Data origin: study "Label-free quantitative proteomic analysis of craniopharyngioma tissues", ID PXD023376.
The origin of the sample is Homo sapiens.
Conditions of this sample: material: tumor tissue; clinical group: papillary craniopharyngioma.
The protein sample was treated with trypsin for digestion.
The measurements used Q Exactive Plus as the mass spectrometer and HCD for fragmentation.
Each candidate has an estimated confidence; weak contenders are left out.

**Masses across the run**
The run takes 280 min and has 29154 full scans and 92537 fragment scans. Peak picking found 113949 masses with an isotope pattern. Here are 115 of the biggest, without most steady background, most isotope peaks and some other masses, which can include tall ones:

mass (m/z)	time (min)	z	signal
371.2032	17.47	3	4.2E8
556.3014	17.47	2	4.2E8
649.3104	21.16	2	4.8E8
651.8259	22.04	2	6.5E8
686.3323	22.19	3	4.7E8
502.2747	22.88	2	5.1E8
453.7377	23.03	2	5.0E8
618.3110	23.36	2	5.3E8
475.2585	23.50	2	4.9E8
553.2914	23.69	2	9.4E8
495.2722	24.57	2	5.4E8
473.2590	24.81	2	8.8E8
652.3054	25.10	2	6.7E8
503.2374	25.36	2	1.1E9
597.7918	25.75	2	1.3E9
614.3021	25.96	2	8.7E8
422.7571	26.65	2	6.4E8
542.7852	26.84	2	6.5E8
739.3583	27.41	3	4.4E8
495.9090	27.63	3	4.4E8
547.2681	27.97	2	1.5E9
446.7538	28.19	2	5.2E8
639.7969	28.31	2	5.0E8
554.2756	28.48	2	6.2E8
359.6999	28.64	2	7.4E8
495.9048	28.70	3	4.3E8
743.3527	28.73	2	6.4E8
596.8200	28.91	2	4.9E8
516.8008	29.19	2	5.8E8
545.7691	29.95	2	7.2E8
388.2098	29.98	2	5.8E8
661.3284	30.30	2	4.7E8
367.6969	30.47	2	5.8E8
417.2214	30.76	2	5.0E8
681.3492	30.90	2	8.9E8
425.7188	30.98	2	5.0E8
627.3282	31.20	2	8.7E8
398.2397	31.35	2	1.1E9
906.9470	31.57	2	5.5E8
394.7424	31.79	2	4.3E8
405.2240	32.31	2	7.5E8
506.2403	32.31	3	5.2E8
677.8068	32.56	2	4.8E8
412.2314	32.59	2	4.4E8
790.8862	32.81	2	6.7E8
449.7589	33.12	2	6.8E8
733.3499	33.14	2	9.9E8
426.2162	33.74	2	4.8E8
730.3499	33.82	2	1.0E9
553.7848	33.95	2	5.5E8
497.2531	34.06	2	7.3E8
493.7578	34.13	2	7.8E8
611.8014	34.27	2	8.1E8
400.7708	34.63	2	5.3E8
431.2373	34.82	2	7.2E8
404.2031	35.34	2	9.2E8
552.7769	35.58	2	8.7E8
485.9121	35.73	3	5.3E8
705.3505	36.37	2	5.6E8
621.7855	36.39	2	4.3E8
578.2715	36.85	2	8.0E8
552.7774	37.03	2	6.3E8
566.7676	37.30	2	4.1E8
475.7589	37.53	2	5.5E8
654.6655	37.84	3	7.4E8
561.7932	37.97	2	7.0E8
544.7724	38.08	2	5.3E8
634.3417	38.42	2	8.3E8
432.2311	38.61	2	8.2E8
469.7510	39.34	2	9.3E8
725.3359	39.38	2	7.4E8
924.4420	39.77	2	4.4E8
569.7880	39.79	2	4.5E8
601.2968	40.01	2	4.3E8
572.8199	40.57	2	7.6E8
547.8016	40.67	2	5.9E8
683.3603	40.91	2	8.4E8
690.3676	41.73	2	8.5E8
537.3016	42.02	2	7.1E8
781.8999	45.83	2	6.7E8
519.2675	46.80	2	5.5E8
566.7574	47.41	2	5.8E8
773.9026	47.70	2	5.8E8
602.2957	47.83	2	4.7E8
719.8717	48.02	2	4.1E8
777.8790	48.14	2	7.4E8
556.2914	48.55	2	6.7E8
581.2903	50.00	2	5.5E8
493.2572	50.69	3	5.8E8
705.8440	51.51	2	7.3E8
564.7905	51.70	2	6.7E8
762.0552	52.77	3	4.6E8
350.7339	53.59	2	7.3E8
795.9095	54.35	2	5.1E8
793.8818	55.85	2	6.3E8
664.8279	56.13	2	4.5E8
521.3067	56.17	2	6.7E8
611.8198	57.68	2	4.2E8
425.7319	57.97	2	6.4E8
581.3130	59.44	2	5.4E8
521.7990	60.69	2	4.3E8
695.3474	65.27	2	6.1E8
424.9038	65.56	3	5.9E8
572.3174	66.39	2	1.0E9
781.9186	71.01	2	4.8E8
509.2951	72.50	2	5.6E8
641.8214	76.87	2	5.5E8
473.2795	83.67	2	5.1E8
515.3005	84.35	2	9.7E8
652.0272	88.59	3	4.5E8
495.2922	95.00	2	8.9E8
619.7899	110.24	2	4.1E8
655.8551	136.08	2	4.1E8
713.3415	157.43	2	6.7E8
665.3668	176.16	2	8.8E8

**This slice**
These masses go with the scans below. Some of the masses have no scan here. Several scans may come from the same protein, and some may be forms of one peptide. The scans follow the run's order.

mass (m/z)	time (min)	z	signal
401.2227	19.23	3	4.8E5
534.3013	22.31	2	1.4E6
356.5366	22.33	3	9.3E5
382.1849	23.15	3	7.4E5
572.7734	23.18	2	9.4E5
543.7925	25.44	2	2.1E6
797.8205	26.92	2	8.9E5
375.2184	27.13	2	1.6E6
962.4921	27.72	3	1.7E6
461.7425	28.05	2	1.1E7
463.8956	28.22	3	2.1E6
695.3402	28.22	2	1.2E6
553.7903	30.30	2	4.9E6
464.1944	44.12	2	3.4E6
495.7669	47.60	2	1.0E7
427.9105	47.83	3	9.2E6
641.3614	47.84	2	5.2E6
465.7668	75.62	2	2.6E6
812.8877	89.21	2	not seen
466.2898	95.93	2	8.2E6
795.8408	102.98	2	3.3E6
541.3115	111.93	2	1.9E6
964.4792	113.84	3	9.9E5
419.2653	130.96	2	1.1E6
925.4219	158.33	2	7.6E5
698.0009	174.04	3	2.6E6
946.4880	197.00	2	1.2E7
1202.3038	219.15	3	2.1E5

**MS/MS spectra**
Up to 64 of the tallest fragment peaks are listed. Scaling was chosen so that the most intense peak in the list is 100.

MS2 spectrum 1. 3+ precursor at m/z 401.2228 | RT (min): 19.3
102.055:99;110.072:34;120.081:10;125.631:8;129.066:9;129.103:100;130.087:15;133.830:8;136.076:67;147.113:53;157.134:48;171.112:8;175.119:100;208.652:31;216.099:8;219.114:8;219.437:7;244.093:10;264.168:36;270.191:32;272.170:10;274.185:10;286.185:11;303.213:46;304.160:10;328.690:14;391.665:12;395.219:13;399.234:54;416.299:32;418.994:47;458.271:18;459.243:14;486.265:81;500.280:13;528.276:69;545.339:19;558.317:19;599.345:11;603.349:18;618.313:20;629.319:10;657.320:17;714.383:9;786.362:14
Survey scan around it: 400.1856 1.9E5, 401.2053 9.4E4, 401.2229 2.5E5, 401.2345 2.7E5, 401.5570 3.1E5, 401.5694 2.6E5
Annotation: 175.119 y1 +R, 303.213 y2 +K, 416.299 y3 +I, 208.652 y3^2, 545.339 y4 +E, 270.191 b2 +RL, 399.234 b3 +E, 528.276 b4 +E, 657.320 b5 +E, 786.362 b6 +E, 286.185 y2-NH3, 264.168 y4-H2O^2, 328.690 y5-H2O^2, 500.280 a4, 395.219 precursor-H2O^3, 102.055 E immonium
Suggested sequence: RLEEEEIKR [0.99]
From: Isoform 3 of Dystonin (DST, Q03001-3)

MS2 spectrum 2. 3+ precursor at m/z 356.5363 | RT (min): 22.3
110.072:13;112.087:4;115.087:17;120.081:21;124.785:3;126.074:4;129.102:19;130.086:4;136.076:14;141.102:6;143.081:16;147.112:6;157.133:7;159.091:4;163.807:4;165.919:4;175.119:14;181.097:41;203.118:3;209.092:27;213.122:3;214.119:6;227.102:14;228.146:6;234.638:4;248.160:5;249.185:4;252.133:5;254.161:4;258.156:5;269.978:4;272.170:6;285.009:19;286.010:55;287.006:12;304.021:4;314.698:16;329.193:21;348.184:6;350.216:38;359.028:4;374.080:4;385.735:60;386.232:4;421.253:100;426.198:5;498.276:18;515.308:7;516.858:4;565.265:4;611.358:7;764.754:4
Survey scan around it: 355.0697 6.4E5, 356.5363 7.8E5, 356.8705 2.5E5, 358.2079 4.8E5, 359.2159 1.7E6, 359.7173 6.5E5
Annotation: 175.119 y1 +R, 272.170 y2 +P, 515.308 y4 +SR, 258.156 y4^2, 314.698 y5^2 +I, 350.216 y6^2 +A, 385.735 y7^2 +A, 421.253 y8^2 +A, 227.102 b2 +EP, 254.161 y2-H2O, 498.276 y4-NH3, 611.358 y5-NH3, 209.092 b2-H2O, 115.087 int(AA-CO), 143.081 int(AA), 214.119 int(AAA), 112.087 R-NH3 immonium
Suggested sequence: EPAAAISRPR [0.99]
From: Drebrin-like protein (DBNL, Q9UJU6)

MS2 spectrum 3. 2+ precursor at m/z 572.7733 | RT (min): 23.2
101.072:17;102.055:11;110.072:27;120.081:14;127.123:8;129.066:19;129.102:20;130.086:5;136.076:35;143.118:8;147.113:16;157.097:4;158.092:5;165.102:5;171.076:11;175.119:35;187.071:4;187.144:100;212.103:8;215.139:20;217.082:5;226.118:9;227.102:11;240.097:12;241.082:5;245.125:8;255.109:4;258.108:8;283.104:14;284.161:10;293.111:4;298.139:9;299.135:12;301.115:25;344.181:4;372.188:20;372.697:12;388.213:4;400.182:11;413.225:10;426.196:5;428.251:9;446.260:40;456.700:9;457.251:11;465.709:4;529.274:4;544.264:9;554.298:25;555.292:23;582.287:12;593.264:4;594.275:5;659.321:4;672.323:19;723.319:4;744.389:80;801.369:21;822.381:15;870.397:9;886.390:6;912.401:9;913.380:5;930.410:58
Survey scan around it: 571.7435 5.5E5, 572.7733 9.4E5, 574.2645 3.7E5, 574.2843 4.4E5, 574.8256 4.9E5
Annotation: 175.119 y1 +R, 413.225 y3 +TH, 544.264 y4 +M, 672.323 y5 +Q, 801.369 y6 +E, 930.410 y7 +E, 465.709 y7^2, 215.139 b2 +TI, 344.181 b3 +E, 158.092 y1-NH3, 912.401 y7-H2O, 913.380 y7-NH3, 456.700 y7-H2O^2, 187.144 a2, 101.072 Q immonium, 102.055 E immonium, 110.072 H immonium
Suggested sequence: TIEEQMTHR [0.99]
From: Isoform 3 of Dystonin (DST, Q03001-3)

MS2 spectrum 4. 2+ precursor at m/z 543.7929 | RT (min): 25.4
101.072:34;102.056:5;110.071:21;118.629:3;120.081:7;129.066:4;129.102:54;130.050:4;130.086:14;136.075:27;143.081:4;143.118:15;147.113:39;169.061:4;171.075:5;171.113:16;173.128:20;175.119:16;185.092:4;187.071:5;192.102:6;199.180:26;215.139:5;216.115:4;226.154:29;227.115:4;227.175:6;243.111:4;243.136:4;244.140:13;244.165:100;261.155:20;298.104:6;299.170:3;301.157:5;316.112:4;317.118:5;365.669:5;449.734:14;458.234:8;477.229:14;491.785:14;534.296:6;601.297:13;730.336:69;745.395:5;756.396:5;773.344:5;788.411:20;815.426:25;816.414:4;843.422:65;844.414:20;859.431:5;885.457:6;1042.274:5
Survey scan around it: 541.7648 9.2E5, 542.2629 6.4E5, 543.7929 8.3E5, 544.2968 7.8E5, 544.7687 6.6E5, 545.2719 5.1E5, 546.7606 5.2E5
Annotation: 147.113 y1 +K, 244.165 y2 +P, 244.140 b2 +SR, 601.297 b5 +VEE, 730.336 b6 +E, 365.669 b6^2, 843.422 b7 +L, 129.102 y1-H2O, 130.086 y1-NH3, 226.154 y2-H2O, 227.115 b2-NH3, 815.426 a7, 102.056 E immonium
Suggested sequence: SRVEEELPK [0.98]
From: Isoform 3 of Dystonin (DST, Q03001-3)

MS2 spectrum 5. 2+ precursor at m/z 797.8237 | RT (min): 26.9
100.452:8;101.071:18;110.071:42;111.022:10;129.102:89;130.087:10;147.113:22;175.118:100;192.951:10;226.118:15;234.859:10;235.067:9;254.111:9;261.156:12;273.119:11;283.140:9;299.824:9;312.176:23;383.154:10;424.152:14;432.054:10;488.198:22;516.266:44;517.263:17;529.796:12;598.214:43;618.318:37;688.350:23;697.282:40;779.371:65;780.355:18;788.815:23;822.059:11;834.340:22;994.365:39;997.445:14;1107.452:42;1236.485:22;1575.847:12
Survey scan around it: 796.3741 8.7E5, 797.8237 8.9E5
Annotation: 147.113 y1 +K, 598.214 y4 +C[Carbamidomethyl]C[Carbamidomethyl]M, 697.282 y5 +V, 834.340 y6 +H, 994.365 y7 +C[Carbamidomethyl], 1107.452 y8 +L, 488.198 b4, 997.445 b8, 129.102 y1-H2O, 130.087 y1-NH3, 788.815 precursor-H2O^2, 110.071 H immonium
Suggested sequence: DDKELC[Carbamidomethyl]HVC[Carbamidomethyl]C[Carbamidomethyl]MK [0.90]
From: Disintegrin and metalloproteinase domain-containing protein 10 (ADAM10, O14672)

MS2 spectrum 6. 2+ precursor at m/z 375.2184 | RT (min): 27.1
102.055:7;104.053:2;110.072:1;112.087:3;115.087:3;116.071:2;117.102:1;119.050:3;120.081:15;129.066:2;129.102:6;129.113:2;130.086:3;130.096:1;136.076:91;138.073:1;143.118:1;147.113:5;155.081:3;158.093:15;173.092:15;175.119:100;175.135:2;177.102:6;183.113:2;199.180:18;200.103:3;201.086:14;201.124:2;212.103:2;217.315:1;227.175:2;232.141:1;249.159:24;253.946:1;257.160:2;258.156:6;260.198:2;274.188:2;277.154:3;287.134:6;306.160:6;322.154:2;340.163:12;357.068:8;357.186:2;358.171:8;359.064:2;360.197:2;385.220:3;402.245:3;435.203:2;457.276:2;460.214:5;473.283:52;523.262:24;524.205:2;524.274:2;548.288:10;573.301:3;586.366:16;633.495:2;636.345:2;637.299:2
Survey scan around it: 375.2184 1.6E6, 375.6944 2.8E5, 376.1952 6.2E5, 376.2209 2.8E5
Annotation: 175.119 y1 +R, 232.141 y2 +G, 402.245 y4 +IG, 473.283 y5 +A, 636.345 y6 +Y, 277.154 b2 +LY, 158.093 y1-NH3, 385.220 y4-NH3, 249.159 a2, 112.087 R-NH3 immonium, 129.113 R immonium, 136.076 Y immonium
Suggested sequence: LYAIGGR [0.30] or IYALGGR [0.30] or LYALGGR [0.30]
From: Kelch-like protein 4 (KLHL4, Q9C0H6) (or a close relative)

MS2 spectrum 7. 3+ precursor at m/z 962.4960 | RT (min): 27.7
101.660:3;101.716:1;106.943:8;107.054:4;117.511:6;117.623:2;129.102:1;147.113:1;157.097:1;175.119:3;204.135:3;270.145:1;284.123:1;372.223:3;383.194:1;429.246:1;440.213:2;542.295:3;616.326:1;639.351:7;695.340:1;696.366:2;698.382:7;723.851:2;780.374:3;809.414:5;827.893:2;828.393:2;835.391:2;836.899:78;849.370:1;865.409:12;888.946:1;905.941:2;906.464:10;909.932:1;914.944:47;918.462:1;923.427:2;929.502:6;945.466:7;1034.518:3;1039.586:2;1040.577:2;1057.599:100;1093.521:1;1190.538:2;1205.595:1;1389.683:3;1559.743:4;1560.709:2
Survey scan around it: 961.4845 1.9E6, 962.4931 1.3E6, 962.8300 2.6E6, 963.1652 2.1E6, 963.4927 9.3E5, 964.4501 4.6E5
Annotation: -
Suggested sequence: unknown

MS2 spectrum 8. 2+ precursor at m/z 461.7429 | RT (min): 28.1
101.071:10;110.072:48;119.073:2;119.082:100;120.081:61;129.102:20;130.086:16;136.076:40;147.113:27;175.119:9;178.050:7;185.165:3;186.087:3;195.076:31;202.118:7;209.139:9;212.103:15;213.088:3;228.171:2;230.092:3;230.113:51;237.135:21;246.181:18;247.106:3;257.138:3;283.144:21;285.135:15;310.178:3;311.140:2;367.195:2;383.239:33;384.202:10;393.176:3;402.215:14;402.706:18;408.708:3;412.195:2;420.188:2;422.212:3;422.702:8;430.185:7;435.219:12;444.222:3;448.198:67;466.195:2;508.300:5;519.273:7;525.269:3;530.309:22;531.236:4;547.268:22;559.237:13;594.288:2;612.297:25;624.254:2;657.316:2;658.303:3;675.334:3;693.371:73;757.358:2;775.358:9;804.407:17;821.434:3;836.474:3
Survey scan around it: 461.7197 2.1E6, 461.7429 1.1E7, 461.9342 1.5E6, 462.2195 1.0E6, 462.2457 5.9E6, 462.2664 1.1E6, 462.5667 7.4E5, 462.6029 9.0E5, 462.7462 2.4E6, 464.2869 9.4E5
Annotation: 147.113 y1 +K, 246.181 y2 +V, 383.239 y3 +H, 530.309 y4 +F, 693.371 y5 +Y, 821.434 y6 +Q, 230.113 b2 +TQ, 393.176 b3 +Y, 129.102 y1-H2O, 130.086 y1-NH3, 228.171 y2-H2O, 804.407 y6-NH3, 402.706 y6-NH3^2, 212.103 b2-H2O, 213.088 b2-NH3, 202.118 a2, 209.139 int(HV-CO), 237.135 int(HV), 257.138 int(FH-CO), 283.144 int(YF-CO), 285.135 int(FH), 311.140 int(YF), 384.202 int(FHV), 448.198 int(YFH), 547.268 int(YFHV), 101.071 Q immonium, 110.072 H immonium, 120.081 F immonium, 136.076 Y immonium
Suggested sequence: TQYFHVK [0.99]
From: Myeloid cell nuclear differentiation antigen (MNDA, P41218)

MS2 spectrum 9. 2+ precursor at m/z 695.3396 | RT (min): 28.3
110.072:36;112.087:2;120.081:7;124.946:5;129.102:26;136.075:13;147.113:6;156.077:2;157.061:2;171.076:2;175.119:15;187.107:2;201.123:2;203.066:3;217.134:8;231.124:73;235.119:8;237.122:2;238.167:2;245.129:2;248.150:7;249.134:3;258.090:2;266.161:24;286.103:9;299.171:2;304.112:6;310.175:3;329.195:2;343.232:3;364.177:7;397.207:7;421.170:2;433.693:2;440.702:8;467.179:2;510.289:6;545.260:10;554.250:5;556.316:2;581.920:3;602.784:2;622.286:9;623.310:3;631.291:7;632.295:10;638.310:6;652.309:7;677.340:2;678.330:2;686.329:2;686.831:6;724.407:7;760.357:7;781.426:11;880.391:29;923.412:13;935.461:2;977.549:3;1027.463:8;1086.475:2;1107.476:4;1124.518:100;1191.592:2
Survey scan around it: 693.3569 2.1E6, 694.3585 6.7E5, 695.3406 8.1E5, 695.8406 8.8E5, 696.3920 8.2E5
Annotation: 175.119 y1 +R, 623.310 y5, 880.391 y7 +PC[Carbamidomethyl], 440.702 y7^2, 1027.463 y8 +F, 1124.518 y9 +P, 631.291 y10^2 +H, 266.161 b2 +KH, 554.250 y9-NH3^2, 622.286 y10-H2O^2, 248.150 b2-H2O, 249.134 b2-NH3, 238.167 a2, 686.329 precursor-H2O^2, 686.831 precursor-NH3^2, 217.134 int(PF-CO), 235.119 int(HP), 245.129 int(PF), 258.090 int(PC[Carbamidomethyl]), 110.072 H immonium, 112.087 R-NH3 immonium, 120.081 F immonium, 136.075 Y immonium
Suggested sequence: KHPFPC[Carbamidomethyl]PTSYR [0.99]
From: NADPH--cytochrome P450 reductase (POR, P16435)

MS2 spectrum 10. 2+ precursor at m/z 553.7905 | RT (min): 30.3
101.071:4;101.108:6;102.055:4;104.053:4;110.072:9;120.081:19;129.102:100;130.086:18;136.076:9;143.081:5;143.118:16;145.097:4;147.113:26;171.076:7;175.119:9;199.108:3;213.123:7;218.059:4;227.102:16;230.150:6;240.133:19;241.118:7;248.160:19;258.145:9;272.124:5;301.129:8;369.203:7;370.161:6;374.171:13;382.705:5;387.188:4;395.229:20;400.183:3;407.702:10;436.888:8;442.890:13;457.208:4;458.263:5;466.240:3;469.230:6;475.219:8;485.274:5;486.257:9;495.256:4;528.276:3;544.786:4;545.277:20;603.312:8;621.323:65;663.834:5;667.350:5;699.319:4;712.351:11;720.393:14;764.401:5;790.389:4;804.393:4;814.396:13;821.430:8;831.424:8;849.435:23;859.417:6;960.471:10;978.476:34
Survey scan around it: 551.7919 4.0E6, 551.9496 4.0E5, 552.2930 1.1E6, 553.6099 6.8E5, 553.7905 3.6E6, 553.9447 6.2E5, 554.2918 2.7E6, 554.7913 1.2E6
Annotation: 147.113 y1 +K, 248.160 y2 +T, 395.229 y3 +F, 621.323 y5 +PE, 720.393 y6 +V, 849.435 y7 +E, 978.476 y8 +E, 258.145 b2 +KE, 387.188 b3 +E, 486.257 b4 +V, 712.351 b6 +PE, 859.417 b7 +F, 960.471 b8 +T, 129.102 y1-H2O, 130.086 y1-NH3, 603.312 y5-H2O, 831.424 y7-H2O, 240.133 b2-H2O, 241.118 b2-NH3, 370.161 b3-NH3, 469.230 b4-NH3, 101.108 a1, 230.150 a2, 458.263 a4, 544.786 precursor-H2O^2, 545.277 precursor-NH3^2, 199.108 int(PE-CO), 227.102 int(PE), 374.171 int(PEF), 475.219 int(PEFT), 102.055 E immonium, 120.081 F immonium
Suggested sequence: KEEVPEFTK [0.99]
From: NADPH--cytochrome P450 reductase (POR, P16435)

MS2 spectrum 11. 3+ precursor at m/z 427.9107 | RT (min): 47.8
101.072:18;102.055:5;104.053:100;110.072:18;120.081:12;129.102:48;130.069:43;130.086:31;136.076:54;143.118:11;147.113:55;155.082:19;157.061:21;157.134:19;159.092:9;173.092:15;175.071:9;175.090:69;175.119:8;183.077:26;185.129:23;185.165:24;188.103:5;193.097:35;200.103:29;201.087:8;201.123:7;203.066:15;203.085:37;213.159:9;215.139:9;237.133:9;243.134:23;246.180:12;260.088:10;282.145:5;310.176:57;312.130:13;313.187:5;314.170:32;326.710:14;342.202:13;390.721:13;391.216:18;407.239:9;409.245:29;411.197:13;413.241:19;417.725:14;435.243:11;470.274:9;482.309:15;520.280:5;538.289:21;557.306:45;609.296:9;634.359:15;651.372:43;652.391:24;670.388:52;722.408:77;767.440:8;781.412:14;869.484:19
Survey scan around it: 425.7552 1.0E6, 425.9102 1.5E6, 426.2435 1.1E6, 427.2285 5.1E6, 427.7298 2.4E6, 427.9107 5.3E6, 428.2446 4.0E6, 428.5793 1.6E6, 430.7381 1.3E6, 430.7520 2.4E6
Annotation: 147.113 y1 +K, 246.180 y2 +V, 470.274 y4 +SH, 557.306 y5 +S, 670.388 y6 +I, 869.484 y8 +AQ, 435.243 y8^2, 201.087 b2 +EA, 413.241 b4 +VI, 129.102 y1-H2O, 130.086 y1-NH3, 781.412 y7-NH3, 390.721 y7-H2O^2, 391.216 y7-NH3^2, 183.077 b2-H2O, 282.145 b3-H2O, 102.055 a1, 173.092 a2, 312.130 int(SSH), 313.187 int(IAQ), 411.197 int(SSHV), 101.072 Q immonium, 110.072 H immonium
Suggested sequence: EAVIAQISSHVK [0.99]
From: Disintegrin and metalloproteinase domain-containing protein 10 (ADAM10, O14672)
Another precursor seems to contribute: MALEVYK/2 at m/z 427.23, with 203.085 b2, 310.176 y2, 409.245 y3, 538.289 y4, 651.372 y5, 722.408 y6

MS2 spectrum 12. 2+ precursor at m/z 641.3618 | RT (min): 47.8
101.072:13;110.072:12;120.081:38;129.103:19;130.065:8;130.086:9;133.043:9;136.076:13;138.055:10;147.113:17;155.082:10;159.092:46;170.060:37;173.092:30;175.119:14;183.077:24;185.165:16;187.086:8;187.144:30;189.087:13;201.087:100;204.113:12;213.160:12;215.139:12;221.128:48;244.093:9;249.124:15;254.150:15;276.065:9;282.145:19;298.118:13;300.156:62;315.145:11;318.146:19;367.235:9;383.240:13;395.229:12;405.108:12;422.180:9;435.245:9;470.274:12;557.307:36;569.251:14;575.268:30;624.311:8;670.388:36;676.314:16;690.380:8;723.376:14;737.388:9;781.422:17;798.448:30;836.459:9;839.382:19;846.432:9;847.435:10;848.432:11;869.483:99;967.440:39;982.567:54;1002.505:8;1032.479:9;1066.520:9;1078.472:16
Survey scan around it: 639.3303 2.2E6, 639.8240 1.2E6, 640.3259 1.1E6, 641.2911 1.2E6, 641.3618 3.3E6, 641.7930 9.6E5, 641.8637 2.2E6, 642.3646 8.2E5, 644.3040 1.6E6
Same neutral mass as scan 11, in a different charge state and at about the same time. Recurring here: scan 11's b2, y1, y4, y5, y6, y8 and y8^2.
Annotation: 147.113 y1 +K, 383.240 y3 +HV, 470.274 y4 +S, 557.307 y5 +S, 670.388 y6 +I, 798.448 y7 +Q, 869.483 y8 +A, 435.245 y8^2, 982.567 y9 +I, 201.087 b2 +EA, 300.156 b3 +V, 129.103 y1-H2O, 130.086 y1-NH3, 781.422 y7-NH3, 183.077 b2-H2O, 282.145 b3-H2O, 395.229 b4-H2O, 173.092 a2, 185.165 int(VI-CO), 213.160 int(VI), 101.072 Q immonium, 110.072 H immonium
Suggested sequence: EAVIAQISSHVK [0.99]
From: Disintegrin and metalloproteinase domain-containing protein 10 (ADAM10, O14672)

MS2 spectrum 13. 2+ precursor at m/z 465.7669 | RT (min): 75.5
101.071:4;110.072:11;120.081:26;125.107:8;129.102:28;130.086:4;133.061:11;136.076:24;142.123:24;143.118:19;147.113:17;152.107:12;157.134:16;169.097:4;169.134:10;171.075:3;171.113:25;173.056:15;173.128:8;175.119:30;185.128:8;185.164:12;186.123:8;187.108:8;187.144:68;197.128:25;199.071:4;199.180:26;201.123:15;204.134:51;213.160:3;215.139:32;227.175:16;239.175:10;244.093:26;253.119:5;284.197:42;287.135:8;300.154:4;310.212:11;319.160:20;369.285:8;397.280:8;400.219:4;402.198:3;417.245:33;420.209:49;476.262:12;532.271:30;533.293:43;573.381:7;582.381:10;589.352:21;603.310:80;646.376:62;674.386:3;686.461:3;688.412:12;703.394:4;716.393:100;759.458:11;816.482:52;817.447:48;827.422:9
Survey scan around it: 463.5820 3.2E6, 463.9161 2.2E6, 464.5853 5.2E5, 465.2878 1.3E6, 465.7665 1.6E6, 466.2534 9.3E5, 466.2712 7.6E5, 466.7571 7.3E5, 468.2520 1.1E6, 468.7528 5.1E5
Annotation: 175.119 y1 +R, 417.245 y3 +IE, 532.271 y4 +D, 603.310 y5 +A, 716.393 y6 +L, 817.447 y7 +T, 215.139 b2 +LT, 287.135 y2-NH3, 400.219 y3-NH3, 197.128 b2-H2O, 310.212 b3-H2O, 187.144 a2, 300.154 int(LAD)
Suggested sequence: LTLADIER [0.99]
From: Electrogenic aspartate/glutamate antiporter SLC25A12, mitochondrial (SLC25A12, O75746)

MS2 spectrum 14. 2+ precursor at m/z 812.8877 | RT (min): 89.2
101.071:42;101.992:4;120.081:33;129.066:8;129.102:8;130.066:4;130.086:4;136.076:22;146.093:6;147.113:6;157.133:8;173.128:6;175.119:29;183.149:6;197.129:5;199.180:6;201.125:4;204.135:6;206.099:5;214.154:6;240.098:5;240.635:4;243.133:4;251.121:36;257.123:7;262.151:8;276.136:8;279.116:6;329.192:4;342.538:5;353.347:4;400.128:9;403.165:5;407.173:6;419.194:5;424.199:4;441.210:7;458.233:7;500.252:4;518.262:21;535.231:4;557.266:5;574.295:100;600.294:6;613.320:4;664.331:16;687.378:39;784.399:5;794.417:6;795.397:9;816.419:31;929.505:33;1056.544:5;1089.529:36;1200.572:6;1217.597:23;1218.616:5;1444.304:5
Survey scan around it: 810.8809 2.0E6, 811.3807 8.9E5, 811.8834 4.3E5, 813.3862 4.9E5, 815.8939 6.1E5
Annotation: 175.119 y1 +R, 262.151 y2 +S, 574.295 y5 +PSQ, 687.378 y6 +L, 816.419 y7 +E, 929.505 y8 +L, 1089.529 y9 +C[Carbamidomethyl], 1217.597 y10 +Q, 279.116 b2 +MF, 407.173 b3 +Q, 535.231 b4 +Q, 557.266 y5-NH3, 1200.572 y10-NH3, 600.294 y10-H2O^2, 664.331 y11-H2O^2, 251.121 a2, 243.133 int(LE), 257.123 int(QQ), 276.136 int(FQ), 403.165 int(C[Carbamidomethyl]LE), 101.071 Q immonium, 120.081 F immonium
Suggested sequence: MFQQC[Carbamidomethyl]LELPSQSR isolated at M+1 [0.90]
From: Nck-associated protein 1 (NCKAP1, Q9Y2A7)

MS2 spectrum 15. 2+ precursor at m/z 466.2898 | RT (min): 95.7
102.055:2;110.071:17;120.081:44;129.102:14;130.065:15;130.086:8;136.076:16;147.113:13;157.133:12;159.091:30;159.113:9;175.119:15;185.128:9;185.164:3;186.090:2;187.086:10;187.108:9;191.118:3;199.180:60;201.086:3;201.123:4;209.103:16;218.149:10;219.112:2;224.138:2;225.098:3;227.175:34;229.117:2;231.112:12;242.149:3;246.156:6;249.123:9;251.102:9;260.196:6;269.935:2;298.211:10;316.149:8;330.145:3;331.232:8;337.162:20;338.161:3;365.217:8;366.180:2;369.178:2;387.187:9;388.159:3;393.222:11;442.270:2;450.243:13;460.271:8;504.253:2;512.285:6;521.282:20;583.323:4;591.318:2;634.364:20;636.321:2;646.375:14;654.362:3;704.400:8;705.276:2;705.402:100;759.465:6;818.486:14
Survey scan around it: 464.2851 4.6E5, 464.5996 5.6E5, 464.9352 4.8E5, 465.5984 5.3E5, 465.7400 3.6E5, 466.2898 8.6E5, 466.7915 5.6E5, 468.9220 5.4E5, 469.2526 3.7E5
Annotation: 175.119 y1 +R, 246.156 y2 +A, 393.222 y3 +F, 521.282 y4 +Q, 634.364 y5 +L, 705.402 y6 +A, 818.486 y7 +L, 227.175 b2 +LL, 298.211 b3 +A, 504.253 y4-NH3, 199.180 a2, 157.133 int(LA-CO), 185.128 int(LA), 191.118 int(FA-CO), 219.112 int(FA), 242.149 int(LQ), 120.081 F immonium
Suggested sequence: LLALQFAR [0.99]
From: Epidermal retinol dehydrogenase 2 (SDR16C5, Q8N3Y7)
Another precursor seems to contribute: AHQLWLSVEALK/3 at m/z 465.60, with 147.113 y1, 209.103 b2, 260.196 y2, 331.232 y3, 337.162 b3, 450.243 b4, 636.321 b5, 646.375 y6

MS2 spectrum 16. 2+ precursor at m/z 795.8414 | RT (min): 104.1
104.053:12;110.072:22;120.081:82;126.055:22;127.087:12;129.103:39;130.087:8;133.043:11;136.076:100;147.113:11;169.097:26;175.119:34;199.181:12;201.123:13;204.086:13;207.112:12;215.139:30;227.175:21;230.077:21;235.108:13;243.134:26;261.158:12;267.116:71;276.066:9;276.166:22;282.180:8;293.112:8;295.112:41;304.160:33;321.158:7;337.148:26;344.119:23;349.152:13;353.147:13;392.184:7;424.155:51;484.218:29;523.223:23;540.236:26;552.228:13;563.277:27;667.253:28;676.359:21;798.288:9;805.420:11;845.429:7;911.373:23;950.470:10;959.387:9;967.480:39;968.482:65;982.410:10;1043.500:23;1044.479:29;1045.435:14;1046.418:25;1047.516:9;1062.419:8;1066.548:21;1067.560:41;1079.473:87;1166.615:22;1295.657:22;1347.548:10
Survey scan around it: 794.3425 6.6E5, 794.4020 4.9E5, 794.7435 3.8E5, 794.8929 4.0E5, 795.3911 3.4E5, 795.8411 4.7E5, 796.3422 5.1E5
Annotation: 147.113 y1 +K, 261.158 y2 +N, 552.228 y4 +C[Carbamidomethyl]M, 667.253 y5 +D, 798.288 y6 +M, 911.373 y7 +L, 982.410 y8 +A, 1079.473 y9 +P, 540.236 y9^2, 235.108 b2 +FS, 349.152 b4 +GG, 129.103 y1-H2O, 130.087 y1-NH3, 207.112 a2, 321.158 a4, 282.180 int(PAL), 104.053 M immonium, 120.081 F immonium, 133.043 C(cam) immonium, 136.076 Y immonium
Suggested sequence: FSGGYPALMDC[Carbamidomethyl]MNK [0.99]
From: Protein NipSnap homolog 1 (NIPSNAP1, Q9BPW8)
Another precursor seems to contribute: MYEVVYQIGTETR/2 at m/z 794.89, with 175.119 y1, 276.166 y2, 295.112 b2, 424.155 b3, 523.223 b4, 563.277 y5, 676.359 y6, 967.480 y8, 1066.548 y9

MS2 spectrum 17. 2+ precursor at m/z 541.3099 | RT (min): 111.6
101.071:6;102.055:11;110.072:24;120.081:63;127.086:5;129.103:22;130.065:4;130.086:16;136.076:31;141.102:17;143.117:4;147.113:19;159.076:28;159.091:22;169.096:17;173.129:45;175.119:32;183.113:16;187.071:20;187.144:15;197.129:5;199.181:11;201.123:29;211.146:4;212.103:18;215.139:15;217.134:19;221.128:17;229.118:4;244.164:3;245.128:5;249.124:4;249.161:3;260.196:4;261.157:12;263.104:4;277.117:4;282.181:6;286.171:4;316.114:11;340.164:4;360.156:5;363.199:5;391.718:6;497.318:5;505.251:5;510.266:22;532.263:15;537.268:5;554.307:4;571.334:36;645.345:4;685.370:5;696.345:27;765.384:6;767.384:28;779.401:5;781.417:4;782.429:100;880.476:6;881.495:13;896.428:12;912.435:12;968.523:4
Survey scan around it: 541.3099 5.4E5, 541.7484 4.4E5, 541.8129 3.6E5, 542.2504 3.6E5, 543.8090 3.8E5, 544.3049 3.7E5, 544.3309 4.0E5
Annotation: 175.119 y1 +R, 571.334 y4 +PWI, 286.171 y4^2, 685.370 y5 +N, 782.429 y6 +P, 391.718 y6^2, 881.495 y7 +V, 968.523 y8 +S, 201.123 b2 +LS, 554.307 y4-NH3, 183.113 b2-H2O, 282.181 b3-H2O, 173.129 a2, 159.091 W immonium
Suggested sequence: LSVPNPWIR [0.99]
From: Pseudokinase FAM20A (FAM20A, Q96MK3)
Another precursor seems to contribute: DAEAWFTSR/2 at m/z 541.75, with 187.071 b2, 316.114 b3, 363.199 y3, 510.266 y4, 696.345 y5, 767.384 y6, 896.428 y7

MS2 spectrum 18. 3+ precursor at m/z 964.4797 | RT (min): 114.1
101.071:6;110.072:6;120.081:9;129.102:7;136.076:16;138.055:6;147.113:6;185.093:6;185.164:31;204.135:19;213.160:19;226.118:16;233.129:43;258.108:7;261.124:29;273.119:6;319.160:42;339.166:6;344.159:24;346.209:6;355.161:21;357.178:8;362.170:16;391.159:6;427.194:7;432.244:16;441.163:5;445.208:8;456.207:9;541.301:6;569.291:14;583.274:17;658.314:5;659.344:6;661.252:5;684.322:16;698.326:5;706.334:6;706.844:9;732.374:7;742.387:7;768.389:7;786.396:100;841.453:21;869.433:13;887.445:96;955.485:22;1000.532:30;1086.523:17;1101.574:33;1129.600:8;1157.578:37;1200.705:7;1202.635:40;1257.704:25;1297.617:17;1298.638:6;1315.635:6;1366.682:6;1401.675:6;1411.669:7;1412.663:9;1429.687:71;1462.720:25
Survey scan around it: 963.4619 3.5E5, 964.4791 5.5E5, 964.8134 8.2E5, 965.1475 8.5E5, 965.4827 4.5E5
Annotation: 147.113 y1 +K, 204.135 y2 +G, 319.160 y3 +N[Deamidated], 432.244 y4 +I, 786.396 y7 +PQE, 887.445 y8 +T, 1000.532 y9 +I, 1101.574 y10 +T, 1202.635 y11 +T, 1462.720 y13 +PY, 213.160 b2 +IV, 742.387 b6, 841.453 b7 +V, 955.485 b8 +N, 1086.523 b9 +M, 1157.578 b10 +A, 1315.635 b12 +GT, 1429.687 b13 +N, 129.102 y1-H2O, 768.389 y7-H2O, 869.433 y8-H2O, 1297.617 b12-H2O, 1298.638 b12-NH3, 1411.669 b13-H2O, 1412.663 b13-NH3, 706.334 b13-H2O^2, 706.844 b13-NH3^2, 185.164 a2, 226.118 int(PQ), 233.129 int(PY-CO), 258.108 int(QE), 261.124 int(PY), 273.119 int(GTN), 344.159 int(PYT-H2O), 355.161 int(PQE), 362.170 int(PYT), 456.207 int(TPQE), 583.274 int(PQEIN[Deamidated]), 101.071 Q immonium, 110.072 H immonium, 136.076 Y immonium
Suggested sequence: IVQTYHVNMAGTNPYTTITPQEIN[Deamidated]GK [0.99]
From: Alpha-actinin-1 (ACTN1, P12814)

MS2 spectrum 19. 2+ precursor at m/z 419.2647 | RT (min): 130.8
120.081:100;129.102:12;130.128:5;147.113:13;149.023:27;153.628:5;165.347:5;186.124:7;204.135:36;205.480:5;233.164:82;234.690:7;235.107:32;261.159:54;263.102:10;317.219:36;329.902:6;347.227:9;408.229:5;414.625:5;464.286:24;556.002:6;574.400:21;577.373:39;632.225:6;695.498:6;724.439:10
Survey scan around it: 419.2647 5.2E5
Annotation: 147.113 y1 +K, 204.135 y2 +G, 317.219 y3 +L, 464.286 y4 +F, 577.373 y5 +I, 724.439 y6 +F, 261.159 b2 +LF, 129.102 y1-H2O, 186.124 y2-H2O, 233.164 a2, 408.229 int(FIF), 120.081 F immonium
Suggested sequence: LFIFLGK [0.99]
From: Epidermal retinol dehydrogenase 2 (SDR16C5, Q8N3Y7)

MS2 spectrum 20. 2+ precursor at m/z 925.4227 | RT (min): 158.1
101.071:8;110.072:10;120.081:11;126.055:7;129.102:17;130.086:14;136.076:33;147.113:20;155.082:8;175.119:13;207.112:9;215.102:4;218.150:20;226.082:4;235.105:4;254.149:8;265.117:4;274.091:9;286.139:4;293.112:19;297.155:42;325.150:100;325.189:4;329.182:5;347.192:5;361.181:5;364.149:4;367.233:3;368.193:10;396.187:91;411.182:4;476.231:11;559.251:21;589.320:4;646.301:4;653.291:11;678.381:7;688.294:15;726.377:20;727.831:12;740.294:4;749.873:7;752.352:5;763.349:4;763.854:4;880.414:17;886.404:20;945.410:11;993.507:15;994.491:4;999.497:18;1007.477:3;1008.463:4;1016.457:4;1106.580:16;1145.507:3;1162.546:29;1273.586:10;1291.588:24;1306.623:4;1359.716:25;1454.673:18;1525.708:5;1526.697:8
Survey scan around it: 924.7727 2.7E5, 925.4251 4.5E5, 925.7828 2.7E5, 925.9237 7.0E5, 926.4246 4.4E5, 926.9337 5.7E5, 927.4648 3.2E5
Annotation: 147.113 y1 +K, 218.150 y2 +A, 347.192 y3 +E, 476.231 y4 +E, 589.320 y5 +L, 726.377 y6 +H, 886.404 y7 +C[Carbamidomethyl], 999.497 y8 +L, 1162.546 y9 +Y, 1291.588 y10 +E, 646.301 y10^2, 1454.673 y11 +Y, 727.831 y11^2, 1525.708 y12 +A, 763.349 y12^2, 226.082 b2 +[Gln->pyro-Glu]-QN, 325.150 b3 +V, 396.187 b4 +A, 559.251 b5 +Y, 688.294 b6 +E, 129.102 y1-H2O, 130.086 y1-NH3, 329.182 y3-H2O, 1273.586 y10-H2O, 297.155 a3, 368.193 a4, 207.112 int(AY-CO), 235.105 int(AY), 265.117 int(YE-CO), 293.112 int(YE), 364.149 int(AYE), 411.182 int(LC[Carbamidomethyl]H), 101.071 Q immonium, 110.072 H immonium, 136.076 Y immonium, 763.854 y12^2 isotope
Suggested sequence: [Gln->pyro-Glu]-QNVAYEYLC[Carbamidomethyl]HLEEAK [0.99]
From: Ras GTPase-activating-like protein IQGAP1 (IQGAP1, P46940)

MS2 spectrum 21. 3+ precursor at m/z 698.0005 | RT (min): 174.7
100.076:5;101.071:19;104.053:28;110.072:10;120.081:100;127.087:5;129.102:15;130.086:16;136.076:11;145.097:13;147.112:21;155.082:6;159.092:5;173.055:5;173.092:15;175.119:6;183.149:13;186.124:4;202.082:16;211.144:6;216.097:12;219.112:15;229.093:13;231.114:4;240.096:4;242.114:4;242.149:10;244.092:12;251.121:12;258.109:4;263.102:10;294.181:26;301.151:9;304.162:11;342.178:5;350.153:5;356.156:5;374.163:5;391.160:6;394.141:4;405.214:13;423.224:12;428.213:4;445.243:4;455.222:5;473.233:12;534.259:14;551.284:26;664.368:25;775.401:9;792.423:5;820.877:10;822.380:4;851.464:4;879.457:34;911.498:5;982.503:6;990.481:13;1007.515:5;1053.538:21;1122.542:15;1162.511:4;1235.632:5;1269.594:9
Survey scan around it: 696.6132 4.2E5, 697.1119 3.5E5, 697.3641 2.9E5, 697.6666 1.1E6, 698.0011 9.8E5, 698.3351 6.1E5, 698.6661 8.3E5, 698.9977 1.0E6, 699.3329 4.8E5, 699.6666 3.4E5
Annotation: -
Suggested sequence: no confident match

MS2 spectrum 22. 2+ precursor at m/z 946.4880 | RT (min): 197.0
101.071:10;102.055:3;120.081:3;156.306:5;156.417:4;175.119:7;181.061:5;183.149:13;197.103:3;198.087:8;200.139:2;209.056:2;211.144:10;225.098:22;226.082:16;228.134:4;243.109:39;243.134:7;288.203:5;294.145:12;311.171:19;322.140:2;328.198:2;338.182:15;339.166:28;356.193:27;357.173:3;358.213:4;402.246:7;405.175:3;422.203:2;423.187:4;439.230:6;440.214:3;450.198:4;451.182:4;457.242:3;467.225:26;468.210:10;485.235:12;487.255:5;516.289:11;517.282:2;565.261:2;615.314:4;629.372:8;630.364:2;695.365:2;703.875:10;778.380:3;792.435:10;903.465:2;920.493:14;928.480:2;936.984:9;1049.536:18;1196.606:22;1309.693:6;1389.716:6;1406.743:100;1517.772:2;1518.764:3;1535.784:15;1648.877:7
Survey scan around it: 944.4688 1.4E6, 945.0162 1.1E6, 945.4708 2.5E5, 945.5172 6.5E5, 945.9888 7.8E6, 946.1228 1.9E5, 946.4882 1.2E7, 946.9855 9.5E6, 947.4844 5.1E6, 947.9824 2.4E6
Annotation: -
Suggested sequence: unidentified

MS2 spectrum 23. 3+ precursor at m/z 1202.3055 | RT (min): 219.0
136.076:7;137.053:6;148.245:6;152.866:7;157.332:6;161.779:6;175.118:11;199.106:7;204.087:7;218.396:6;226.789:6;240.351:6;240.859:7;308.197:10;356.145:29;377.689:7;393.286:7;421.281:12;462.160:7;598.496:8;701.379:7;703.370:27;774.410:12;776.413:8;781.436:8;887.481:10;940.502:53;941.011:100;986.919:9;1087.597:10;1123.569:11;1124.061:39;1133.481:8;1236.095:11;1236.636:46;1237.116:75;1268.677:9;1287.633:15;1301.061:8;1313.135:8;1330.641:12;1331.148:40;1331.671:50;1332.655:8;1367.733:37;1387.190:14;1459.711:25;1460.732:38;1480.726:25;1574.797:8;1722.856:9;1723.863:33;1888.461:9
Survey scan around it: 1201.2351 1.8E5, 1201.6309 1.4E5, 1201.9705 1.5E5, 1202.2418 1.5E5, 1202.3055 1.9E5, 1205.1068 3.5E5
Annotation: 175.118 y1 +R, 703.370 y6, 774.410 y7 +A, 887.481 y8 +L, 1087.597 y10 +SL, 1331.671 y12 +ED, 1459.711 y14 +GA, 940.502 y18^2, 781.436 b7, 1268.677 b11, 1367.733 b12 +V, 1722.856 b15 +PEE, 308.197 int(PPL), 356.145 int(PEE), 421.281 int(PPLL), 136.076 Y immonium, 941.011 y18^2 isotope, 1723.863 b15 isotope
Suggested sequence: LQALFAHPLYNVPEEPPLLGAEDSLLASQEALR isolated at M+3 [0.90]
From: Pseudokinase FAM20A (FAM20A, Q96MK3)

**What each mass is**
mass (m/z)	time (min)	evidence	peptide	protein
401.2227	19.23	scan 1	RLEEEEIKR	DST
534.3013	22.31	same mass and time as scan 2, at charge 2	EPAAAISRPR	DBNL
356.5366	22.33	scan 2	EPAAAISRPR	DBNL
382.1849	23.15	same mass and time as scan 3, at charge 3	TIEEQMTHR	DST
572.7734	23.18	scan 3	TIEEQMTHR	DST
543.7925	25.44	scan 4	SRVEEELPK	DST
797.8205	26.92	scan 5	DDKELC[Carbamidomethyl]HVC[Carbamidomethyl]C[Carbamidomethyl]MK	ADAM10
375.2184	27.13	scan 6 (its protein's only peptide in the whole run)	LYAIGGR (I or L uncertain)	KLHL4 (or a close relative) (rests on one peptide)
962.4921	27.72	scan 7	unassigned	-
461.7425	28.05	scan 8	TQYFHVK	MNDA
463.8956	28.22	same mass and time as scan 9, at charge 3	KHPFPC[Carbamidomethyl]PTSYR	POR
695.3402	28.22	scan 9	KHPFPC[Carbamidomethyl]PTSYR	POR
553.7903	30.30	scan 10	KEEVPEFTK	POR
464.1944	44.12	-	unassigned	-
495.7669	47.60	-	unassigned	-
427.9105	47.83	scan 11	EAVIAQISSHVK	ADAM10
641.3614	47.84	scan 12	EAVIAQISSHVK	ADAM10
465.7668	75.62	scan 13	LTLADIER	SLC25A12
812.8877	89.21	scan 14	MFQQC[Carbamidomethyl]LELPSQSR isolated at M+1	NCKAP1
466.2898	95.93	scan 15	LLALQFAR	SDR16C5
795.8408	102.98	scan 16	FSGGYPALMDC[Carbamidomethyl]MNK	NIPSNAP1
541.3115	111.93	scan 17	LSVPNPWIR	FAM20A
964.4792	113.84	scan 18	IVQTYHVNMAGTNPYTTITPQEIN[Deamidated]GK	ACTN1
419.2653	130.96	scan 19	LFIFLGK	SDR16C5
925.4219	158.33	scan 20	[Gln->pyro-Glu]-QNVAYEYLC[Carbamidomethyl]HLEEAK	IQGAP1
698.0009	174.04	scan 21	unassigned	-
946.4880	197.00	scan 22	unassigned	-
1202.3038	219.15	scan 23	LQALFAHPLYNVPEEPPLLGAEDSLLASQEALR isolated at M+3	FAM20A

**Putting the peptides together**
- Scans 1, 3 and 4: 3 peptides of Isoform 3 of Dystonin (DST, Q03001-3). These scans cover residues 1101-1109, 1155-1163 and 1727-1735 of its 2649 residues.
- Scans 5, 11 and 12: 2 peptides of Disintegrin and metalloproteinase domain-containing protein 10 (ADAM10, O14672). These scans cover residues 240-251 and 589-600 of its 748 residues.
- Scans 9 and 10: 2 peptides of NADPH--cytochrome P450 reductase (POR, P16435). These scans cover residues 48-56 and 358-368 of its 677 residues.
- Scans 15 and 19: 2 peptides of Epidermal retinol dehydrogenase 2 (SDR16C5, Q8N3Y7). These scans cover residues 11-17 and 55-62 of its 309 residues.
- Scans 17 and 23: 2 peptides of Pseudokinase FAM20A (FAM20A, Q96MK3). These scans cover residues 92-124 and 353-361 of its 541 residues.